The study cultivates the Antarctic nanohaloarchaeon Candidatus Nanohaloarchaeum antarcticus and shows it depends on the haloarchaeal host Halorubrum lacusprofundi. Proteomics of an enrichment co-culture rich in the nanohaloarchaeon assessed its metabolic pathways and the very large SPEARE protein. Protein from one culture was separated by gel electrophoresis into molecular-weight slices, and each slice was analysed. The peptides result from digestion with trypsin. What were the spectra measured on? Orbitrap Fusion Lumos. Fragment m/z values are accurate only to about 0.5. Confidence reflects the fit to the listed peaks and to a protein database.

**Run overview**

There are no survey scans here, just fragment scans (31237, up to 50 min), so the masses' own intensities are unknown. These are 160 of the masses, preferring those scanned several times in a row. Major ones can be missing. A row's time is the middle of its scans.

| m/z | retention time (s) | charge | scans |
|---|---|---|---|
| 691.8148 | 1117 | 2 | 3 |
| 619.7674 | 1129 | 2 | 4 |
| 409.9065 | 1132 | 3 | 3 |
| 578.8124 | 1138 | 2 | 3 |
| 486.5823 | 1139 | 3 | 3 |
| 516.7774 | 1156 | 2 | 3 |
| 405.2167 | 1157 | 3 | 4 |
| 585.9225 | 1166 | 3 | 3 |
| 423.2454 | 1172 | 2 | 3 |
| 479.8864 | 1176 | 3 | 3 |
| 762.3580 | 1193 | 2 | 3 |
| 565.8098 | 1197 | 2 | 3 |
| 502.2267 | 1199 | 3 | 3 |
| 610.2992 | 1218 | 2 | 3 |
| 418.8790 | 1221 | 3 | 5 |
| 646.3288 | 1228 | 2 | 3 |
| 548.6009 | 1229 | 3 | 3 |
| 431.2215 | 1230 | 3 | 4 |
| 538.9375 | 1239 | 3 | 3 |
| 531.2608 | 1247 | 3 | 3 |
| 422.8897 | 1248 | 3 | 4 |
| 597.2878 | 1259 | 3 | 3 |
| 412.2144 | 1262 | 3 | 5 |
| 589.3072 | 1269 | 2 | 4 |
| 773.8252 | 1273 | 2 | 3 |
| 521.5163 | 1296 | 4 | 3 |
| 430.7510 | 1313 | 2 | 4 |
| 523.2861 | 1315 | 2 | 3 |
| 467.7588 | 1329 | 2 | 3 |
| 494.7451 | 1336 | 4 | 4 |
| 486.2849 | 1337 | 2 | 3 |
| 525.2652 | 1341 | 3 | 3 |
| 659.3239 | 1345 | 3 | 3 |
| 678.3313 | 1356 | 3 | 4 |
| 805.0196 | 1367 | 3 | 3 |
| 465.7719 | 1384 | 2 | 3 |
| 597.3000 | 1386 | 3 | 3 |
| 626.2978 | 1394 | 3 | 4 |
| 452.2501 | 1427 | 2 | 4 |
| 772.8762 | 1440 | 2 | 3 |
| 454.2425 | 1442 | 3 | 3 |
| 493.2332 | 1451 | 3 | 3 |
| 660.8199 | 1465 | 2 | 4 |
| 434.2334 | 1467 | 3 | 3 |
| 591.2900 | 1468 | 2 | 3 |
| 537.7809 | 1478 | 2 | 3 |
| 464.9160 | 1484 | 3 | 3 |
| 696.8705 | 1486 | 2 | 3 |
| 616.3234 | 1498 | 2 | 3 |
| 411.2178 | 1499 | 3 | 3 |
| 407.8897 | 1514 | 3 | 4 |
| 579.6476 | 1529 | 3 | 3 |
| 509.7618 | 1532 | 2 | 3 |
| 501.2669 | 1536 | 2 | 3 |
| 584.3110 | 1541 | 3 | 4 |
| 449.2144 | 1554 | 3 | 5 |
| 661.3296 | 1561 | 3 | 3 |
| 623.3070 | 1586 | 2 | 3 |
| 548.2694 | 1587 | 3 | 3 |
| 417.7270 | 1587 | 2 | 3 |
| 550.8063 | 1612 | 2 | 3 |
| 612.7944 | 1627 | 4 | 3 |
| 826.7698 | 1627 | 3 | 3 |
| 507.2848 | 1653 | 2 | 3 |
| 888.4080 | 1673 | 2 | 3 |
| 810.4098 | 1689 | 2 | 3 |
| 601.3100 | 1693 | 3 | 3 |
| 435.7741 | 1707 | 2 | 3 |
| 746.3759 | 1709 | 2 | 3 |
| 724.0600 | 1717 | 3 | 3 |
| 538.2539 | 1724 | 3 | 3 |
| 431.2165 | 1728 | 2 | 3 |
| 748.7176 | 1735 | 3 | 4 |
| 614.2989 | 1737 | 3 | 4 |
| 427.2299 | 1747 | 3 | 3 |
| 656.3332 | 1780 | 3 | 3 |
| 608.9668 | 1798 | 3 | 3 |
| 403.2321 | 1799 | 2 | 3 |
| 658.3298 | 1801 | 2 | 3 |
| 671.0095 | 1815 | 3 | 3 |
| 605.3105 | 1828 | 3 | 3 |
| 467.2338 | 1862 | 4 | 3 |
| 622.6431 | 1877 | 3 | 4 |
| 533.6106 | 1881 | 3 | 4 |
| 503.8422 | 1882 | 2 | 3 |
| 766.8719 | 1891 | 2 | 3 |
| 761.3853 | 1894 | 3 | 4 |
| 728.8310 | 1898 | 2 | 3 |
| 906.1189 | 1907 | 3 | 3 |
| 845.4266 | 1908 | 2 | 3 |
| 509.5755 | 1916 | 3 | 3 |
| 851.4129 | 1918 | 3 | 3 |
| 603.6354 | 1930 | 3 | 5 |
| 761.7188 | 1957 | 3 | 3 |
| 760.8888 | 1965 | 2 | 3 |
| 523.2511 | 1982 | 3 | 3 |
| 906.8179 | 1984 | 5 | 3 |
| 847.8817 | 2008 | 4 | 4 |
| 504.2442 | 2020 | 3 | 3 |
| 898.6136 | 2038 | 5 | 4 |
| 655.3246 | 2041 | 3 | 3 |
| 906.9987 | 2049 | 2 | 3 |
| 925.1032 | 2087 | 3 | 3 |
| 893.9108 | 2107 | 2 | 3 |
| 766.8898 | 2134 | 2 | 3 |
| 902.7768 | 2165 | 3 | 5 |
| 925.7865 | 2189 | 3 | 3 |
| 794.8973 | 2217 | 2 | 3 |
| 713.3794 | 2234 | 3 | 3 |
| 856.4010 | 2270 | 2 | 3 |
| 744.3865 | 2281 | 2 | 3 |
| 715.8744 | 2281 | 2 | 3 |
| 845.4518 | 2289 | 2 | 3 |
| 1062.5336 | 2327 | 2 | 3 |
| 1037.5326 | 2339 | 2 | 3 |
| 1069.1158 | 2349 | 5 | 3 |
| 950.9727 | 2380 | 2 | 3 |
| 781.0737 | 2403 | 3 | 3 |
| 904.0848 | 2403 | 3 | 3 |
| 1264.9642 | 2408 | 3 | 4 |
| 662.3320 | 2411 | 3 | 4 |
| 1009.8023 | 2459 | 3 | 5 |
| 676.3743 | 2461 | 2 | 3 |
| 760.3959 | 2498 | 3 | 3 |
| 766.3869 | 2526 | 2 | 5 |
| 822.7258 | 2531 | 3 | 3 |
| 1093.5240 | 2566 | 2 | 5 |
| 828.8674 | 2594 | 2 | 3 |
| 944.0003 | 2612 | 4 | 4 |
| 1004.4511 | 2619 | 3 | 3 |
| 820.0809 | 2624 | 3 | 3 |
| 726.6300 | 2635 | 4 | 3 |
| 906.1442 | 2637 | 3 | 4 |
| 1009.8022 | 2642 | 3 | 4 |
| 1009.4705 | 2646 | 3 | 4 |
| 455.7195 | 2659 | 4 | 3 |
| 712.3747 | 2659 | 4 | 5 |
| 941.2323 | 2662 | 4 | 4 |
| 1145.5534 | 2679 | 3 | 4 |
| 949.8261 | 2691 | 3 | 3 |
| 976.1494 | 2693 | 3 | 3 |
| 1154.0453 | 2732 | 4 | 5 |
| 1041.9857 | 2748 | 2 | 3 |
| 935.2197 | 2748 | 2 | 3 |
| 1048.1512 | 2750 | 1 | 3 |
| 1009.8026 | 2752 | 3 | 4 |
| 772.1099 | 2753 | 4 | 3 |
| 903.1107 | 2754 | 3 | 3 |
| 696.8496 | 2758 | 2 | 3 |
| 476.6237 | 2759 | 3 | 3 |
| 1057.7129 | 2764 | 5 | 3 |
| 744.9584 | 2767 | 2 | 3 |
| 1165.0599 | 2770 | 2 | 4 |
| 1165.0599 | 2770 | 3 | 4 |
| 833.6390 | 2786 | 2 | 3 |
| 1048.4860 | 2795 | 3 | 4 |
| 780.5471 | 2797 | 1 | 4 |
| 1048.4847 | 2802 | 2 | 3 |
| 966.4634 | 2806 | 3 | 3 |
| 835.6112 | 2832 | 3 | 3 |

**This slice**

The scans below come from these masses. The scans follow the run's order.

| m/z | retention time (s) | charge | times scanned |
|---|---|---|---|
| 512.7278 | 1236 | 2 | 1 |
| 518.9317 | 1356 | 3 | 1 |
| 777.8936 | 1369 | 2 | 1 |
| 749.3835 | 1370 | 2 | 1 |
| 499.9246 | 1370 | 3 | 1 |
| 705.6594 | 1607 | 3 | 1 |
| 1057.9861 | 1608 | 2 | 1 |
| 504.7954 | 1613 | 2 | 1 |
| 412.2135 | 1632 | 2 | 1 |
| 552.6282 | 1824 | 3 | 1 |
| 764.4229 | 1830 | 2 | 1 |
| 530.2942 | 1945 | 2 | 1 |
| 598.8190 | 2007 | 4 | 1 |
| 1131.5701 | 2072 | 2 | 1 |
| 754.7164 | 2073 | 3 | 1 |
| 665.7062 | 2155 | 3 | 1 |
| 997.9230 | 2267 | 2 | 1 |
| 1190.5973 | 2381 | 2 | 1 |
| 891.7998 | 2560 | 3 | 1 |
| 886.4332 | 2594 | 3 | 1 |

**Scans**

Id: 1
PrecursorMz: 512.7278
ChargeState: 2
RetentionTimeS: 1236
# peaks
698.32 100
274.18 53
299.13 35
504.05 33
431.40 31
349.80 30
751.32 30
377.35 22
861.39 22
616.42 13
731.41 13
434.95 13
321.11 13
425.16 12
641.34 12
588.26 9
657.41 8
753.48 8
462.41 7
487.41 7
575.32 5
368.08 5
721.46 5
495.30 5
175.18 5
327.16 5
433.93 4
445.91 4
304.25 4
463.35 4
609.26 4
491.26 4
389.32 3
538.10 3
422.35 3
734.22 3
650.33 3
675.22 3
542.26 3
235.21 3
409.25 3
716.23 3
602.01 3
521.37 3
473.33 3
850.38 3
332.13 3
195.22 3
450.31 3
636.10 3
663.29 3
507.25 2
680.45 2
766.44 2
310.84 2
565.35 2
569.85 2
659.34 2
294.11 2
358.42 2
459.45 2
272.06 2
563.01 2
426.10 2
ID: YYGHDDVR, probability 0.99
Matched peaks:
175.18 → y1
274.18 → y2
299.13 → a2
321.11 → y5++
327.16 → b2
349.80 → y6++
389.32 → y3
431.40 → y7++
504.05 → prec-H2O++
641.34 → y5
698.32 → y6
751.32 → b6
850.38 → b7
861.39 → y7

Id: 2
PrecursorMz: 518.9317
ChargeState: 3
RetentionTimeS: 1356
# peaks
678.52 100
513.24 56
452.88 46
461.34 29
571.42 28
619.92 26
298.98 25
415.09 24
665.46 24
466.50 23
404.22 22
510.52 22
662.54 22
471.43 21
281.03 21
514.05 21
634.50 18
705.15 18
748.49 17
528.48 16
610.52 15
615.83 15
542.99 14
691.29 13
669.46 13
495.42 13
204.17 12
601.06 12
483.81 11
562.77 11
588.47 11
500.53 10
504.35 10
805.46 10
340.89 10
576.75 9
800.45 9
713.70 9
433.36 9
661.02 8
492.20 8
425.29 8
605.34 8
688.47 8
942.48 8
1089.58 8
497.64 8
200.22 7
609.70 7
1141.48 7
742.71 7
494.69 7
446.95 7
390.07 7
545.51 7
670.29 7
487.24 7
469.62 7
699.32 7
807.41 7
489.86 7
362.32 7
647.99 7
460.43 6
ID: AKHEFH(cam)NYGPLGK, probability 0.70
Matched peaks:
200.22 → b2
204.17 → y2
404.22 → b6++
452.88 → y11+++
461.34 → b7++
466.50 → b4
471.43 → y5
513.24 → prec-H2O+++
542.99 → b8++
545.51 → y9++
571.42 → b9++
601.06 → y10-H2O++
619.92 → b10++
634.50 → y6
678.52 → y11++
705.15 → b12++
742.71 → y12++
748.49 → y7
807.41 → b6
942.48 → y8
1089.58 → y9
1141.48 → b9

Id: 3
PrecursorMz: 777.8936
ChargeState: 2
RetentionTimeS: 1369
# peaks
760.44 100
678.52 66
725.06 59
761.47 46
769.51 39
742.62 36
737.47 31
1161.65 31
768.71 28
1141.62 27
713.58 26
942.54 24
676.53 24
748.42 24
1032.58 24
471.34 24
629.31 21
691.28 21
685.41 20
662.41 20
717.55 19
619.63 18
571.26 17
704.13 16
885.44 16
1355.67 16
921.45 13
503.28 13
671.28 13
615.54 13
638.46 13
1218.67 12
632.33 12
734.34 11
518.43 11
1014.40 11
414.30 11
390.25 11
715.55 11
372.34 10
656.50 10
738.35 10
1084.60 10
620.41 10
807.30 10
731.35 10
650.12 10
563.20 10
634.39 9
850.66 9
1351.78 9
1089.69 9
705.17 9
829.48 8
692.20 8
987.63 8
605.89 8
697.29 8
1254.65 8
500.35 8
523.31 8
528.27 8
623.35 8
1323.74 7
ID: AKH(cam)EFHNYGPLGK, probability 0.65; alternatively AKHE(cam)FHNYGPLGK, probability 0.10
These differ only in where the modification sits.
Matched peaks, assuming the first:
414.30 → y4
471.34 → y5
523.31 → b4
634.39 → y6
676.53 → b11++
678.52 → y11++
742.62 → y12++
748.42 → y7
807.30 → b6
885.44 → y8
921.45 → b7
1032.58 → y9
1084.60 → b8
1141.62 → b9
1161.65 → y10
1323.74 → a11
1351.78 → b11
1355.67 → y11

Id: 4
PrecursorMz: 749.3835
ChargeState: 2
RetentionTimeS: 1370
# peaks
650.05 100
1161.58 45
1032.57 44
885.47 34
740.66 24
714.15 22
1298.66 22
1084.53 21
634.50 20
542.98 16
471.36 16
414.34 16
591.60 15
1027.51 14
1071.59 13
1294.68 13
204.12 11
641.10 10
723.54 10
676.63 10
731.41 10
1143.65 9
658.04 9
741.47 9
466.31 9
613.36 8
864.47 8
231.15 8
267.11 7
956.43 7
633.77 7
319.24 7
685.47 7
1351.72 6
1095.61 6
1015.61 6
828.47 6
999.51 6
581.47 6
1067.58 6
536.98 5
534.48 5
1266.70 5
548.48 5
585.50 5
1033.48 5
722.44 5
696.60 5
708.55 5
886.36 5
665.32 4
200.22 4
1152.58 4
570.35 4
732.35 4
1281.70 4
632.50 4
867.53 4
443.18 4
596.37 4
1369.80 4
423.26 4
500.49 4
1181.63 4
ID: AKHEFHNYGPLGK, probability 0.99
Matched peaks:
200.22 → b2
204.12 → y2
319.24 → b3-H2O
414.34 → y4
443.18 → y8++
466.31 → b4
471.36 → y5
542.98 → b9++
581.47 → y10++
585.50 → a5
591.60 → b10++
596.37 → b5-NH3
613.36 → b5
634.50 → y6
641.10 → y11-H2O++
650.05 → y11++
676.63 → b12++
714.15 → y12++
722.44 → a6
731.41 → y7-NH3
740.66 → prec-H2O++
864.47 → b7
867.53 → y8-H2O
885.47 → y8
886.36 → y8 isotope
999.51 → a8
1015.61 → y9-NH3
1027.51 → b8
1032.57 → y9
1033.48 → y9 isotope
1067.58 → b9-NH3
1084.53 → b9
1143.65 → y10-H2O
1161.58 → y10
1181.63 → b10
1266.70 → a11
1281.70 → y11-NH3
1294.68 → b11
1298.66 → y11
1351.72 → b12

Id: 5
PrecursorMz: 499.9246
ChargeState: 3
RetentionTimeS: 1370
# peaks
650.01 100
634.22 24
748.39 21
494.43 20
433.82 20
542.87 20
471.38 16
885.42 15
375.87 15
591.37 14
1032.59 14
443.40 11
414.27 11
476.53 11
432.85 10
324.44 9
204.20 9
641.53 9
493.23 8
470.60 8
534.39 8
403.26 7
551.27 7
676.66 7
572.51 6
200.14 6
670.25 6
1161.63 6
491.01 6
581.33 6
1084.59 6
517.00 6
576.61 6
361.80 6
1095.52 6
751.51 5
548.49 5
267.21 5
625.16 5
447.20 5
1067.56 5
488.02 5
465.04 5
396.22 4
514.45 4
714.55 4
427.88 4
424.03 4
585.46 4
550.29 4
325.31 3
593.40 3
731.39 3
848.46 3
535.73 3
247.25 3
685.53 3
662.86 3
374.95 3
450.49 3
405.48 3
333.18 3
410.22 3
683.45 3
Same neutral mass as scan 4, at another charge and at about the same time. Shared peaks include that scan's y5, y6, y8, y8++, y9, y10, y10++ and y11++.
ID: AKHEFHNYGPLGK, probability 0.99
Matched peaks:
200.14 → b2
204.20 → y2
374.95 → y7++
375.87 → b6++
396.22 → y4-H2O
414.27 → y4
432.85 → b7++
433.82 → y11+++
443.40 → y8++
471.38 → y5
476.53 → y12+++
514.45 → b8++
517.00 → y9++
542.87 → b9++
581.33 → y10++
591.37 → b10++
634.22 → y6
650.01 → y11++
748.39 → y7
885.42 → y8
1032.59 → y9
1084.59 → b9
1161.63 → y10

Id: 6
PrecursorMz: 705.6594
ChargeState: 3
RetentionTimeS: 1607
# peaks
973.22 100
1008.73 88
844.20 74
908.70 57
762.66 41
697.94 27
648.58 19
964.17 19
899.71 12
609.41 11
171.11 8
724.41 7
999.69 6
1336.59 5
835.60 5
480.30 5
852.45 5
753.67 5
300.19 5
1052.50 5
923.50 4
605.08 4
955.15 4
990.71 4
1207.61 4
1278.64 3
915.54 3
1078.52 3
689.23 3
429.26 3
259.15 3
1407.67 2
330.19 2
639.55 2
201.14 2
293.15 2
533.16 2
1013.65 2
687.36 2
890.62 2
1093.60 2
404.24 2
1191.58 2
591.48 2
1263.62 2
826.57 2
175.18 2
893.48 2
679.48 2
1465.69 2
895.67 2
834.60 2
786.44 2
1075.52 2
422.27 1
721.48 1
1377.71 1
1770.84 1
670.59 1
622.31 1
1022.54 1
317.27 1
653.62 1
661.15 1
ID: VAEEYEVSREAQDEYAAR, probability 0.99
Matched peaks:
171.11 → b2
175.18 → y1
317.27 → y3
429.26 → b4
480.30 → y4
605.08 → y10++
609.41 → y5
639.55 → y11-H2O++
648.58 → y11++
697.94 → y12++
724.41 → y6
762.66 → y13++
844.20 → y14++
852.45 → y7
899.71 → y15-H2O++ or b15++
908.70 → y15++
923.50 → y8
964.17 → y16-H2O++
973.22 → y16++
999.69 → y17-H2O++
1008.73 → y17++
1052.50 → y9
1263.62 → b11
1278.64 → y11-NH3

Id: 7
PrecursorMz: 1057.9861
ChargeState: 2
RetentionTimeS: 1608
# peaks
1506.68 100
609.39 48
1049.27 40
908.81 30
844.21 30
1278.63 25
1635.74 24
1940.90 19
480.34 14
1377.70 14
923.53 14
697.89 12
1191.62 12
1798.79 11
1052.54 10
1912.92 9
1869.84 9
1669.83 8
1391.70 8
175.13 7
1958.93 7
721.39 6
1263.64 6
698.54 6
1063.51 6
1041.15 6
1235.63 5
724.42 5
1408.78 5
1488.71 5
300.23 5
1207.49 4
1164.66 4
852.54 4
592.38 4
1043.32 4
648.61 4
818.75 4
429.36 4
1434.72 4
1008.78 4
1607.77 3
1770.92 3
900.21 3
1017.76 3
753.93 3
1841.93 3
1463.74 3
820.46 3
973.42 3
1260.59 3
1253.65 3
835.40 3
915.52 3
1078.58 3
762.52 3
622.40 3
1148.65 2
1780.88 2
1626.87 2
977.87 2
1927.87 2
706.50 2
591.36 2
Same neutral mass as scan 6, at another charge and at about the same time. The peaks in common include that scan's y6, y7, y8, y9, y12++, y13++, y14++ and y15++.
ID: VAEEYEVSREAQDEYAAR, probability 0.99
Matched peaks:
175.13 → y1
429.36 → b4
480.34 → y4
591.36 → y5-H2O
609.39 → y5
697.89 → y12++
706.50 → y6-H2O
721.39 → b6
724.42 → y6
762.52 → y13++
820.46 → b7
835.40 → y7-NH3
844.21 → y14++
852.54 → y7
908.81 → y15++
923.53 → y8
1049.27 → prec-H2O++
1052.54 → y9
1063.51 → b9
1164.66 → a10
1191.62 → y10-NH3
1235.63 → a11
1263.64 → b11
1278.63 → y11-NH3
1377.70 → y12-NH3
1391.70 → b12
1488.71 → b13-H2O
1506.68 → b13
1607.77 → a14
1635.74 → b14
1669.83 → y14-NH3
1770.92 → a15
1780.88 → b15-H2O
1798.79 → b15
1841.93 → a16
1869.84 → b16
1912.92 → a17
1927.87 → y16-NH3
1940.90 → b17

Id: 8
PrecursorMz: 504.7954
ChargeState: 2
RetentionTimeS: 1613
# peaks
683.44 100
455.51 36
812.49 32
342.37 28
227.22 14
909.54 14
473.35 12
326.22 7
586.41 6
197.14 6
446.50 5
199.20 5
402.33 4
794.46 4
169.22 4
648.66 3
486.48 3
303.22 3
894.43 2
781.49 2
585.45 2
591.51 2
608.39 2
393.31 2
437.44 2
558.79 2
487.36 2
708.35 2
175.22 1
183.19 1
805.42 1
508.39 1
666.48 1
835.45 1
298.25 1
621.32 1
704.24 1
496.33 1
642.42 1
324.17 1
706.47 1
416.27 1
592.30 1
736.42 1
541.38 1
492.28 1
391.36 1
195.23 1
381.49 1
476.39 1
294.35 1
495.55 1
ID: VPEPIAVQR, probability 0.99
Matched peaks:
169.22 → a2
197.14 → b2
303.22 → y2
326.22 → b3
342.37 → y6++
402.33 → y3
446.50 → y8-H2O++
455.51 → y8++
473.35 → y4
586.41 → y5
683.44 → y6
794.46 → y7-H2O
812.49 → y7
909.54 → y8

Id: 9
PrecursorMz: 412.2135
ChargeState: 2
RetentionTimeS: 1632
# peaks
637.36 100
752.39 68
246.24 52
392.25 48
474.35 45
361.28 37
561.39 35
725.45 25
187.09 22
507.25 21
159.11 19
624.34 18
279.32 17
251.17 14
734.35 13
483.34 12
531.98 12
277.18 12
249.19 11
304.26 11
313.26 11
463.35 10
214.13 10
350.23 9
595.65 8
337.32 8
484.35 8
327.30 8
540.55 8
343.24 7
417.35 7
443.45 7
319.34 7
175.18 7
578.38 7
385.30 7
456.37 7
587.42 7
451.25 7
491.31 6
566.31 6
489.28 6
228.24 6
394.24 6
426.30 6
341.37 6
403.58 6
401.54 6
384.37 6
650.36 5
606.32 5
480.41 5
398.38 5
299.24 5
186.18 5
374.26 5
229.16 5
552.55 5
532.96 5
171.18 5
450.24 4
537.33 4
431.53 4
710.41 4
ID: ADYLDVK, probability 0.98
Matched peaks:
159.11 → a2
187.09 → b2
228.24 → y2-H2O
246.24 → y2
343.24 → y3-H2O
350.23 → b3
361.28 → y3
456.37 → y4-H2O
463.35 → b4
474.35 → y4
578.38 → b5
637.36 → y5
734.35 → y6-H2O
752.39 → y6

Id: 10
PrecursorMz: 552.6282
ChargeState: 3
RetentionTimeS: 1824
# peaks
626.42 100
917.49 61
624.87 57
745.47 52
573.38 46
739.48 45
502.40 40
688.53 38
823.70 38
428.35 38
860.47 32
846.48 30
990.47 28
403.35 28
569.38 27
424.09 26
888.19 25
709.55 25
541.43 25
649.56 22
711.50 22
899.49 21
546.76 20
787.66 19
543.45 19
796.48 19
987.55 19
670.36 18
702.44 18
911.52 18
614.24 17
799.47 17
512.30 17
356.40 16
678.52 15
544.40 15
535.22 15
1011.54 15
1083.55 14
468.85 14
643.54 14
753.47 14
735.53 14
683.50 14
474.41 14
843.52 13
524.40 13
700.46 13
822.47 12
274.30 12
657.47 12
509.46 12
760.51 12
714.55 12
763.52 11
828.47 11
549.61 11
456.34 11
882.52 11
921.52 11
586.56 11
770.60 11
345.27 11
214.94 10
ID: LRDALGLGDGDAVEVR, probability 0.99
Matched peaks:
274.30 → y2
403.35 → y3
428.35 → a4
456.34 → b4 or b9++
502.40 → y4
541.43 → a5
546.76 → prec-H2O+++
569.38 → b5
573.38 → y5
626.42 → b6
670.36 → y6-H2O
688.53 → y6
711.50 → a7
739.48 → b7
745.47 → y7
796.48 → b8
860.47 → y8
911.52 → b9
917.49 → y9
1083.55 → b11

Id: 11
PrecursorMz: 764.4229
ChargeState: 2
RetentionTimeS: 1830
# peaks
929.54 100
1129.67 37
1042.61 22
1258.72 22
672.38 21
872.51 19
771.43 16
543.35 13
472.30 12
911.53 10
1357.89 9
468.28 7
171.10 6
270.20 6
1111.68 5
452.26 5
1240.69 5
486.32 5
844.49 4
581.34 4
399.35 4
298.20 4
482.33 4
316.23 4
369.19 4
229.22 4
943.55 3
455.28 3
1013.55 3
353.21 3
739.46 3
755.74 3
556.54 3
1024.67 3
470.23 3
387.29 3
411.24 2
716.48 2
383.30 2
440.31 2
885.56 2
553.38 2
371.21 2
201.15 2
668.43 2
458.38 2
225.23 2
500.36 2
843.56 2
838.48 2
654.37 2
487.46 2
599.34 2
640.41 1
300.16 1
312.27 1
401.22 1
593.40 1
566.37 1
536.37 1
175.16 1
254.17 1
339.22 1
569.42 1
ID: AVVESIGTVEAPVTR, probability 0.99
Matched peaks:
171.10 → b2
175.16 → y1
270.20 → b3
399.35 → b4
455.28 → y4-NH3
468.28 → b5-H2O
472.30 → y4
486.32 → b5
487.46 → b5 isotope
543.35 → y5
581.34 → b6-H2O
599.34 → b6
672.38 → y6
739.46 → b8-H2O
771.43 → y7
838.48 → b9-H2O
872.51 → y8
911.53 → y9-H2O
929.54 → y9
1024.67 → y10-H2O
1042.61 → y10
1111.68 → y11-H2O
1129.67 → y11
1240.69 → y12-H2O
1258.72 → y12
1357.89 → y13

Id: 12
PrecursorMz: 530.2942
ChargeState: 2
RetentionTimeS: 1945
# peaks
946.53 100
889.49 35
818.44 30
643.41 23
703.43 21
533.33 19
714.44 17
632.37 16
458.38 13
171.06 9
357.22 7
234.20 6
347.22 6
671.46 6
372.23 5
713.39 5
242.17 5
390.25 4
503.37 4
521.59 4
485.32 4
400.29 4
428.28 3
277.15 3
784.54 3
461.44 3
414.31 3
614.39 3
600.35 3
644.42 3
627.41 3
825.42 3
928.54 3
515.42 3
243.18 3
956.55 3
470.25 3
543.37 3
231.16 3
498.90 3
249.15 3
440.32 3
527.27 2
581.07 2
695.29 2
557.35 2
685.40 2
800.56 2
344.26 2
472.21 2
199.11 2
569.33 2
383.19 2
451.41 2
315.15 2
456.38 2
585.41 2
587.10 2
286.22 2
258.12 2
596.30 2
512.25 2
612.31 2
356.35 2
ID: LGADAVWLSK, probability 0.99
Matched peaks:
171.06 → b2
234.20 → y2
242.17 → b3
347.22 → y3
357.22 → b4
428.28 → b5
515.42 → y4-H2O
527.27 → b6
533.33 → y4
614.39 → y5-H2O
632.37 → y5
695.29 → b7-H2O
703.43 → y6
713.39 → b7
818.44 → y7
889.49 → y8
928.54 → y9-H2O
946.53 → y9

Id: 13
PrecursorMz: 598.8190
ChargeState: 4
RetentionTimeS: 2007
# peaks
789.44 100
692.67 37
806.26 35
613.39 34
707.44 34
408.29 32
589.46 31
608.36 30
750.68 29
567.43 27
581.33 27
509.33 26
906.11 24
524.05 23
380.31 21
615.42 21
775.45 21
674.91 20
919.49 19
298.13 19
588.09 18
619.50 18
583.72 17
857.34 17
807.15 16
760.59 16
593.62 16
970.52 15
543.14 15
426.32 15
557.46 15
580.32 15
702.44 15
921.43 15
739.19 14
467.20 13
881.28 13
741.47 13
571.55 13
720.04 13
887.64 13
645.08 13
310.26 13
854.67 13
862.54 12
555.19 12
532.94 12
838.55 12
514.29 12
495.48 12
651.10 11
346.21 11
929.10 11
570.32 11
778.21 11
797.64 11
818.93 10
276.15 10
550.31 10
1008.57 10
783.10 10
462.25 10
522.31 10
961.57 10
ID: unidentified

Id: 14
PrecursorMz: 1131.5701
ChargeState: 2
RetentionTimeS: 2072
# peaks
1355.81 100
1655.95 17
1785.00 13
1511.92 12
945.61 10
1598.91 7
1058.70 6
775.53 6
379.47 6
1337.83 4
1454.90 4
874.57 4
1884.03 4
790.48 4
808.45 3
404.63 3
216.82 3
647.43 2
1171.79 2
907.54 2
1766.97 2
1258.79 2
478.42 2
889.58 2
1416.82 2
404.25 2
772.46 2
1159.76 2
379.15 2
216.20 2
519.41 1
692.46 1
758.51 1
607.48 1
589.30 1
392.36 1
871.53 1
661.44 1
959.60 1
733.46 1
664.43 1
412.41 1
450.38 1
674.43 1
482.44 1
ID: SQYVEGSGVPSLIAVQQDATGR, probability 0.99
Matched peaks:
216.20 → b2
379.47 → b3
404.25 → y4
478.42 → b4
519.41 → y5
664.43 → b6
733.46 → b7-H2O
758.51 → y7-NH3
775.53 → y7
790.48 → b8-H2O
808.45 → b8
874.57 → y8
889.58 → b9-H2O
907.54 → b9
945.61 → y9
1058.70 → y10
1171.79 → y11
1258.79 → y12
1337.83 → y13-H2O
1355.81 → y13
1454.90 → y14
1511.92 → y15
1655.95 → y17
1766.97 → y18-H2O
1785.00 → y18
1884.03 → y19

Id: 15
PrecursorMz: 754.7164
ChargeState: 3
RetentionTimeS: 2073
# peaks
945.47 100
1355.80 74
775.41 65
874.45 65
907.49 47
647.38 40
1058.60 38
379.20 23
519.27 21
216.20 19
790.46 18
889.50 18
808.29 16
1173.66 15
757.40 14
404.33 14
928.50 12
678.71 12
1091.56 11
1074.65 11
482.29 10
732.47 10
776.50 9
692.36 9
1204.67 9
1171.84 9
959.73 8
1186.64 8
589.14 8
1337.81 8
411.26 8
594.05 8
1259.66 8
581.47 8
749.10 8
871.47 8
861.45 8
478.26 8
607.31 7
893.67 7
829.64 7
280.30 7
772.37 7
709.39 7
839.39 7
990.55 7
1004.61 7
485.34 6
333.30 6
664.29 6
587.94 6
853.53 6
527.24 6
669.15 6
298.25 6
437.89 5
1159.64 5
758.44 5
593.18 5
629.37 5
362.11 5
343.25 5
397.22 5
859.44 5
Same neutral mass as scan 14, in a different charge state and at about the same time. Shared peaks include scan 14's b9, y4, y5, y7, y8, y9, y10 and y13.
ID: SQYVEGSGVPSLIAVQQDATGR, probability 0.99
Matched peaks:
216.20 → b2
333.30 → y3
362.11 → b3-NH3
379.20 → b3
404.33 → y4
437.89 → y8++
478.26 → b4
519.27 → y5
607.31 → b5
629.37 → y6-H2O
647.38 → y6
664.29 → b6
678.71 → y13++
757.40 → y7-H2O
775.41 → y7
776.50 → y7 isotope
790.46 → b8-H2O
808.29 → b8 or b16++
874.45 → y8
889.50 → b9-H2O
907.49 → b9
928.50 → y9-NH3
945.47 → y9
1004.61 → b10
1058.60 → y10
1091.56 → b11
1186.64 → b12-H2O
1204.67 → b12
1337.81 → y13-H2O
1355.80 → y13

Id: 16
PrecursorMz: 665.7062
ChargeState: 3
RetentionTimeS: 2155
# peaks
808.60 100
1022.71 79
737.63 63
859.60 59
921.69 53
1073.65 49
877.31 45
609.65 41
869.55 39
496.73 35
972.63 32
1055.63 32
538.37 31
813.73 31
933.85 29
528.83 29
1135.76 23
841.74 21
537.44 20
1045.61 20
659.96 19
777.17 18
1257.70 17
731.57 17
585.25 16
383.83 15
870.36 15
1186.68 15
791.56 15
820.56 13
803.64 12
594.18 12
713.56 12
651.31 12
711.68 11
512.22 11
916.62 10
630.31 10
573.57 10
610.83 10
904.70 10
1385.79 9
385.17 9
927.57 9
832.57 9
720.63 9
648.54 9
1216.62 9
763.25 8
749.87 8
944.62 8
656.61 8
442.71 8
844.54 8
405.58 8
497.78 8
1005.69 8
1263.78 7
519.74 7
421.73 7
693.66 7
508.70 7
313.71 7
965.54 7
ID: KLAEMGTQITLAQLLAHR at M+1, probability 0.50; alternatively KLAEMGTQ(deam)ITLAQLLAHR, probability 0.40
Matched peaks, assuming the first:
496.73 → y4
497.78 → y4 isotope
512.22 → y9++
537.44 → b10++
573.57 → b5
585.25 → y16+++ or b11-H2O++
594.18 → b11++
609.65 → y5
610.83 → y5 isotope
630.31 → b6
693.66 → b13++
711.68 → y13++
713.56 → b7-H2O
731.57 → b7
737.63 → y6
749.87 → b14++
777.17 → y14++
791.56 → y7-NH3
808.60 → y7
841.74 → y15++
859.60 → b8
877.31 → y16++
904.70 → y8-NH3
921.69 → y8
933.85 → y17++
972.63 → b9
1005.69 → y9-NH3
1022.71 → y9
1073.65 → b10
1135.76 → y10
1186.68 → b11
1257.70 → b12
1263.78 → y11
1385.79 → b13

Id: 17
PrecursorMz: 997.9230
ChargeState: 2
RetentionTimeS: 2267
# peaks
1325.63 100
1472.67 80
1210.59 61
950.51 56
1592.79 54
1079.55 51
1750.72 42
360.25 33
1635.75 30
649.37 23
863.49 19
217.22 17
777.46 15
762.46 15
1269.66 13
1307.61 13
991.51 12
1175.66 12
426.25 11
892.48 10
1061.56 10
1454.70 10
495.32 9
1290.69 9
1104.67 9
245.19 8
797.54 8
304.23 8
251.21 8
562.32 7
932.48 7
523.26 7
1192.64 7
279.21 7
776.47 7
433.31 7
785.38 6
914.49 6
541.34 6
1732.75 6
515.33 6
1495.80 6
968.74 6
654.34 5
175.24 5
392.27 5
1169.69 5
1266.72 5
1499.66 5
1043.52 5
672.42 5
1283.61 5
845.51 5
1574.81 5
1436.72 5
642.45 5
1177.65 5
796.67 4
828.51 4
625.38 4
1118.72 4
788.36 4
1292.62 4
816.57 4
ID: MLDYFDMESTLSEEER, probability 0.99
Matched peaks:
175.24 → y1
217.22 → a2
245.19 → b2
304.23 → y2
360.25 → b3
433.31 → y3
495.32 → a4
523.26 → b4
562.32 → y4
642.45 → a5
649.37 → y5
654.34 → y11-H2O++
762.46 → y6
785.38 → b6
845.51 → y7-H2O
863.49 → y7
950.51 → y8
1061.56 → y9-H2O
1079.55 → y9
1192.64 → y10-H2O
1210.59 → y10
1307.61 → y11-H2O
1325.63 → y11
1454.70 → y12-H2O
1472.67 → y12
1635.75 → y13
1732.75 → y14-H2O
1750.72 → y14

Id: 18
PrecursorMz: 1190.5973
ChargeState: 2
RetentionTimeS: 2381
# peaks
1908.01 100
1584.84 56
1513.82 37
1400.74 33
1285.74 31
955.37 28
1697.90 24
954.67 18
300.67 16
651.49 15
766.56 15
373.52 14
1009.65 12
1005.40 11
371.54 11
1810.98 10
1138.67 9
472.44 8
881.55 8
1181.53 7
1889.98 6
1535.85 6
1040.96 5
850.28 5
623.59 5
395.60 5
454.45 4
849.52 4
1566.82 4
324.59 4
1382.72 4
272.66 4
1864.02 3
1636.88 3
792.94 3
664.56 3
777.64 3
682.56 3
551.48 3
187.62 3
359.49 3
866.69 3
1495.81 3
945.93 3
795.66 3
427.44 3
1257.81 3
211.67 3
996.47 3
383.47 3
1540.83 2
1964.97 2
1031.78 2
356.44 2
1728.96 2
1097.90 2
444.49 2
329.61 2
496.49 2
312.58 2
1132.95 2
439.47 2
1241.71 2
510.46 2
ID: DALATPLLALDFEKDDYDTPR at M+1, probability 0.90
Matched peaks:
356.44 → y3-NH3
371.54 → b4
373.52 → y3
444.49 → a5
454.45 → b5-H2O
472.44 → b5
551.48 → b6-H2O
651.49 → y5
664.56 → b7-H2O
682.56 → b7
766.56 → y6
777.64 → b8-H2O
792.94 → y13++
795.66 → b8
849.52 → y14++
866.69 → b9
881.55 → y7
954.67 → y16++
1005.40 → y17++
1009.65 → y8
1031.78 → y18-H2O++
1132.95 → y20++
1138.67 → y9
1241.71 → b12
1285.74 → y10
1382.72 → y11-H2O
1400.74 → y11
1495.81 → y12-H2O
1513.82 → y12
1566.82 → y13-H2O
1584.84 → y13
1697.90 → y14
1728.96 → b16
1810.98 → y15
1864.02 → a17
1908.01 → y16

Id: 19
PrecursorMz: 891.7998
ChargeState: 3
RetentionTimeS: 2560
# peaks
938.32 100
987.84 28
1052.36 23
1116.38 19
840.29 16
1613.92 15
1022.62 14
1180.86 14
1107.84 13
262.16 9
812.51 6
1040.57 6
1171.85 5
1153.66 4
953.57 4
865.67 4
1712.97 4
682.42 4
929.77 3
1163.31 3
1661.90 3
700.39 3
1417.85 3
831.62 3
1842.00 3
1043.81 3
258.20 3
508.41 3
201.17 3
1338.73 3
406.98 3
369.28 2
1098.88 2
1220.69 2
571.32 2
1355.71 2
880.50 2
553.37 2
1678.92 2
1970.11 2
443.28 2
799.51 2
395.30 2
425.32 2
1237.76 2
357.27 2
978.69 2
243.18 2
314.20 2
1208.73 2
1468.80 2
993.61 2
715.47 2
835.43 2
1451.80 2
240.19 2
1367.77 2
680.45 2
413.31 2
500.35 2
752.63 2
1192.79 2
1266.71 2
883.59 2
ID: EALEQEVPVPIIYQALAERFDSR, probability 0.99
Matched peaks:
201.17 → b2
262.16 → y2
314.20 → b3
553.37 → b5-H2O
571.32 → b5
682.42 → b6-H2O
700.39 → b6
840.29 → y14++
880.50 → y7
938.32 → y16++
987.84 → y17++
1052.36 → y18++
1107.84 → y19-NH3++
1116.38 → y19++
1171.85 → y20-H2O++
1180.86 → y20++
1338.73 → y11-NH3
1355.71 → y11
1468.80 → y12
1661.90 → y14-NH3
1678.92 → y14

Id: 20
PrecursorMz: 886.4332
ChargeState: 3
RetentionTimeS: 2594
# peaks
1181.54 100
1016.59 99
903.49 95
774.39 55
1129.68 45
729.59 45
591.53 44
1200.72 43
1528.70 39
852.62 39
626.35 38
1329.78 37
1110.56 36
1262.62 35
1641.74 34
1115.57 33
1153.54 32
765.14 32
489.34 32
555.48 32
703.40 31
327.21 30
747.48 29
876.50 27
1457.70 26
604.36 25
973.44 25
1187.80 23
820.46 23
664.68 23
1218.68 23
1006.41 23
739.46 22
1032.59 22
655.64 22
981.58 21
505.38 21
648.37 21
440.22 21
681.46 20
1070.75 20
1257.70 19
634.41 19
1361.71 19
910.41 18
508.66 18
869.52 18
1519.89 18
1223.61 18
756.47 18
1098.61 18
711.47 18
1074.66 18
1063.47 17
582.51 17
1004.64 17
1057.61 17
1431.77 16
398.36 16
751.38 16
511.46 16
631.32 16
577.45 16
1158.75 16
ID: FFDRNATEEAFEALIEAVDGEKR, probability 0.99
Matched peaks:
489.34 → y4
591.53 → b10++
604.36 → y5
703.40 → y6
729.59 → b12++
751.38 → b6
765.14 → b13++
774.39 → y7 or y14++
903.49 → y8
981.58 → b8
1016.59 → y9
1110.56 → b9
1129.68 → y10
1153.54 → a10
1181.54 → b10
1200.72 → y11
1329.78 → y12
1457.70 → b12
1528.70 → b13
1641.74 → b14

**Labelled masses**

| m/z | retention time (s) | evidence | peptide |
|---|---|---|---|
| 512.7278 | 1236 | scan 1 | YYGHDDVR |
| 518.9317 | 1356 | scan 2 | AKHEFH(cam)NYGPLGK (uncertain) |
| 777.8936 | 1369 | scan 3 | AKH(cam)EFHNYGPLGK (uncertain) |
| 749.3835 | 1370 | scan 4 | AKHEFHNYGPLGK |
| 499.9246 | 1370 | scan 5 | AKHEFHNYGPLGK |
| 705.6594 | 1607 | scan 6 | VAEEYEVSREAQDEYAAR |
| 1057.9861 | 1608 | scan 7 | VAEEYEVSREAQDEYAAR |
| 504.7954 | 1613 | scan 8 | VPEPIAVQR |
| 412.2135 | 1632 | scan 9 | ADYLDVK |
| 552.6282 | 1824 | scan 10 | LRDALGLGDGDAVEVR |
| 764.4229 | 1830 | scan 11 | AVVESIGTVEAPVTR |
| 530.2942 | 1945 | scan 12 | LGADAVWLSK |
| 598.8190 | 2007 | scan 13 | no label |
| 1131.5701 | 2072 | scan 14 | SQYVEGSGVPSLIAVQQDATGR |
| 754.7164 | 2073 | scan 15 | SQYVEGSGVPSLIAVQQDATGR |
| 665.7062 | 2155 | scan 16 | KLAEMGTQITLAQLLAHR at M+1 (modification uncertain) |
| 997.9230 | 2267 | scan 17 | MLDYFDMESTLSEEER |
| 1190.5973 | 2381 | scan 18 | DALATPLLALDFEKDDYDTPR at M+1 |
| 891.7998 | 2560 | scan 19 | EALEQEVPVPIIYQALAERFDSR |
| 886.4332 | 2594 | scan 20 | FFDRNATEEAFEALIEAVDGEKR |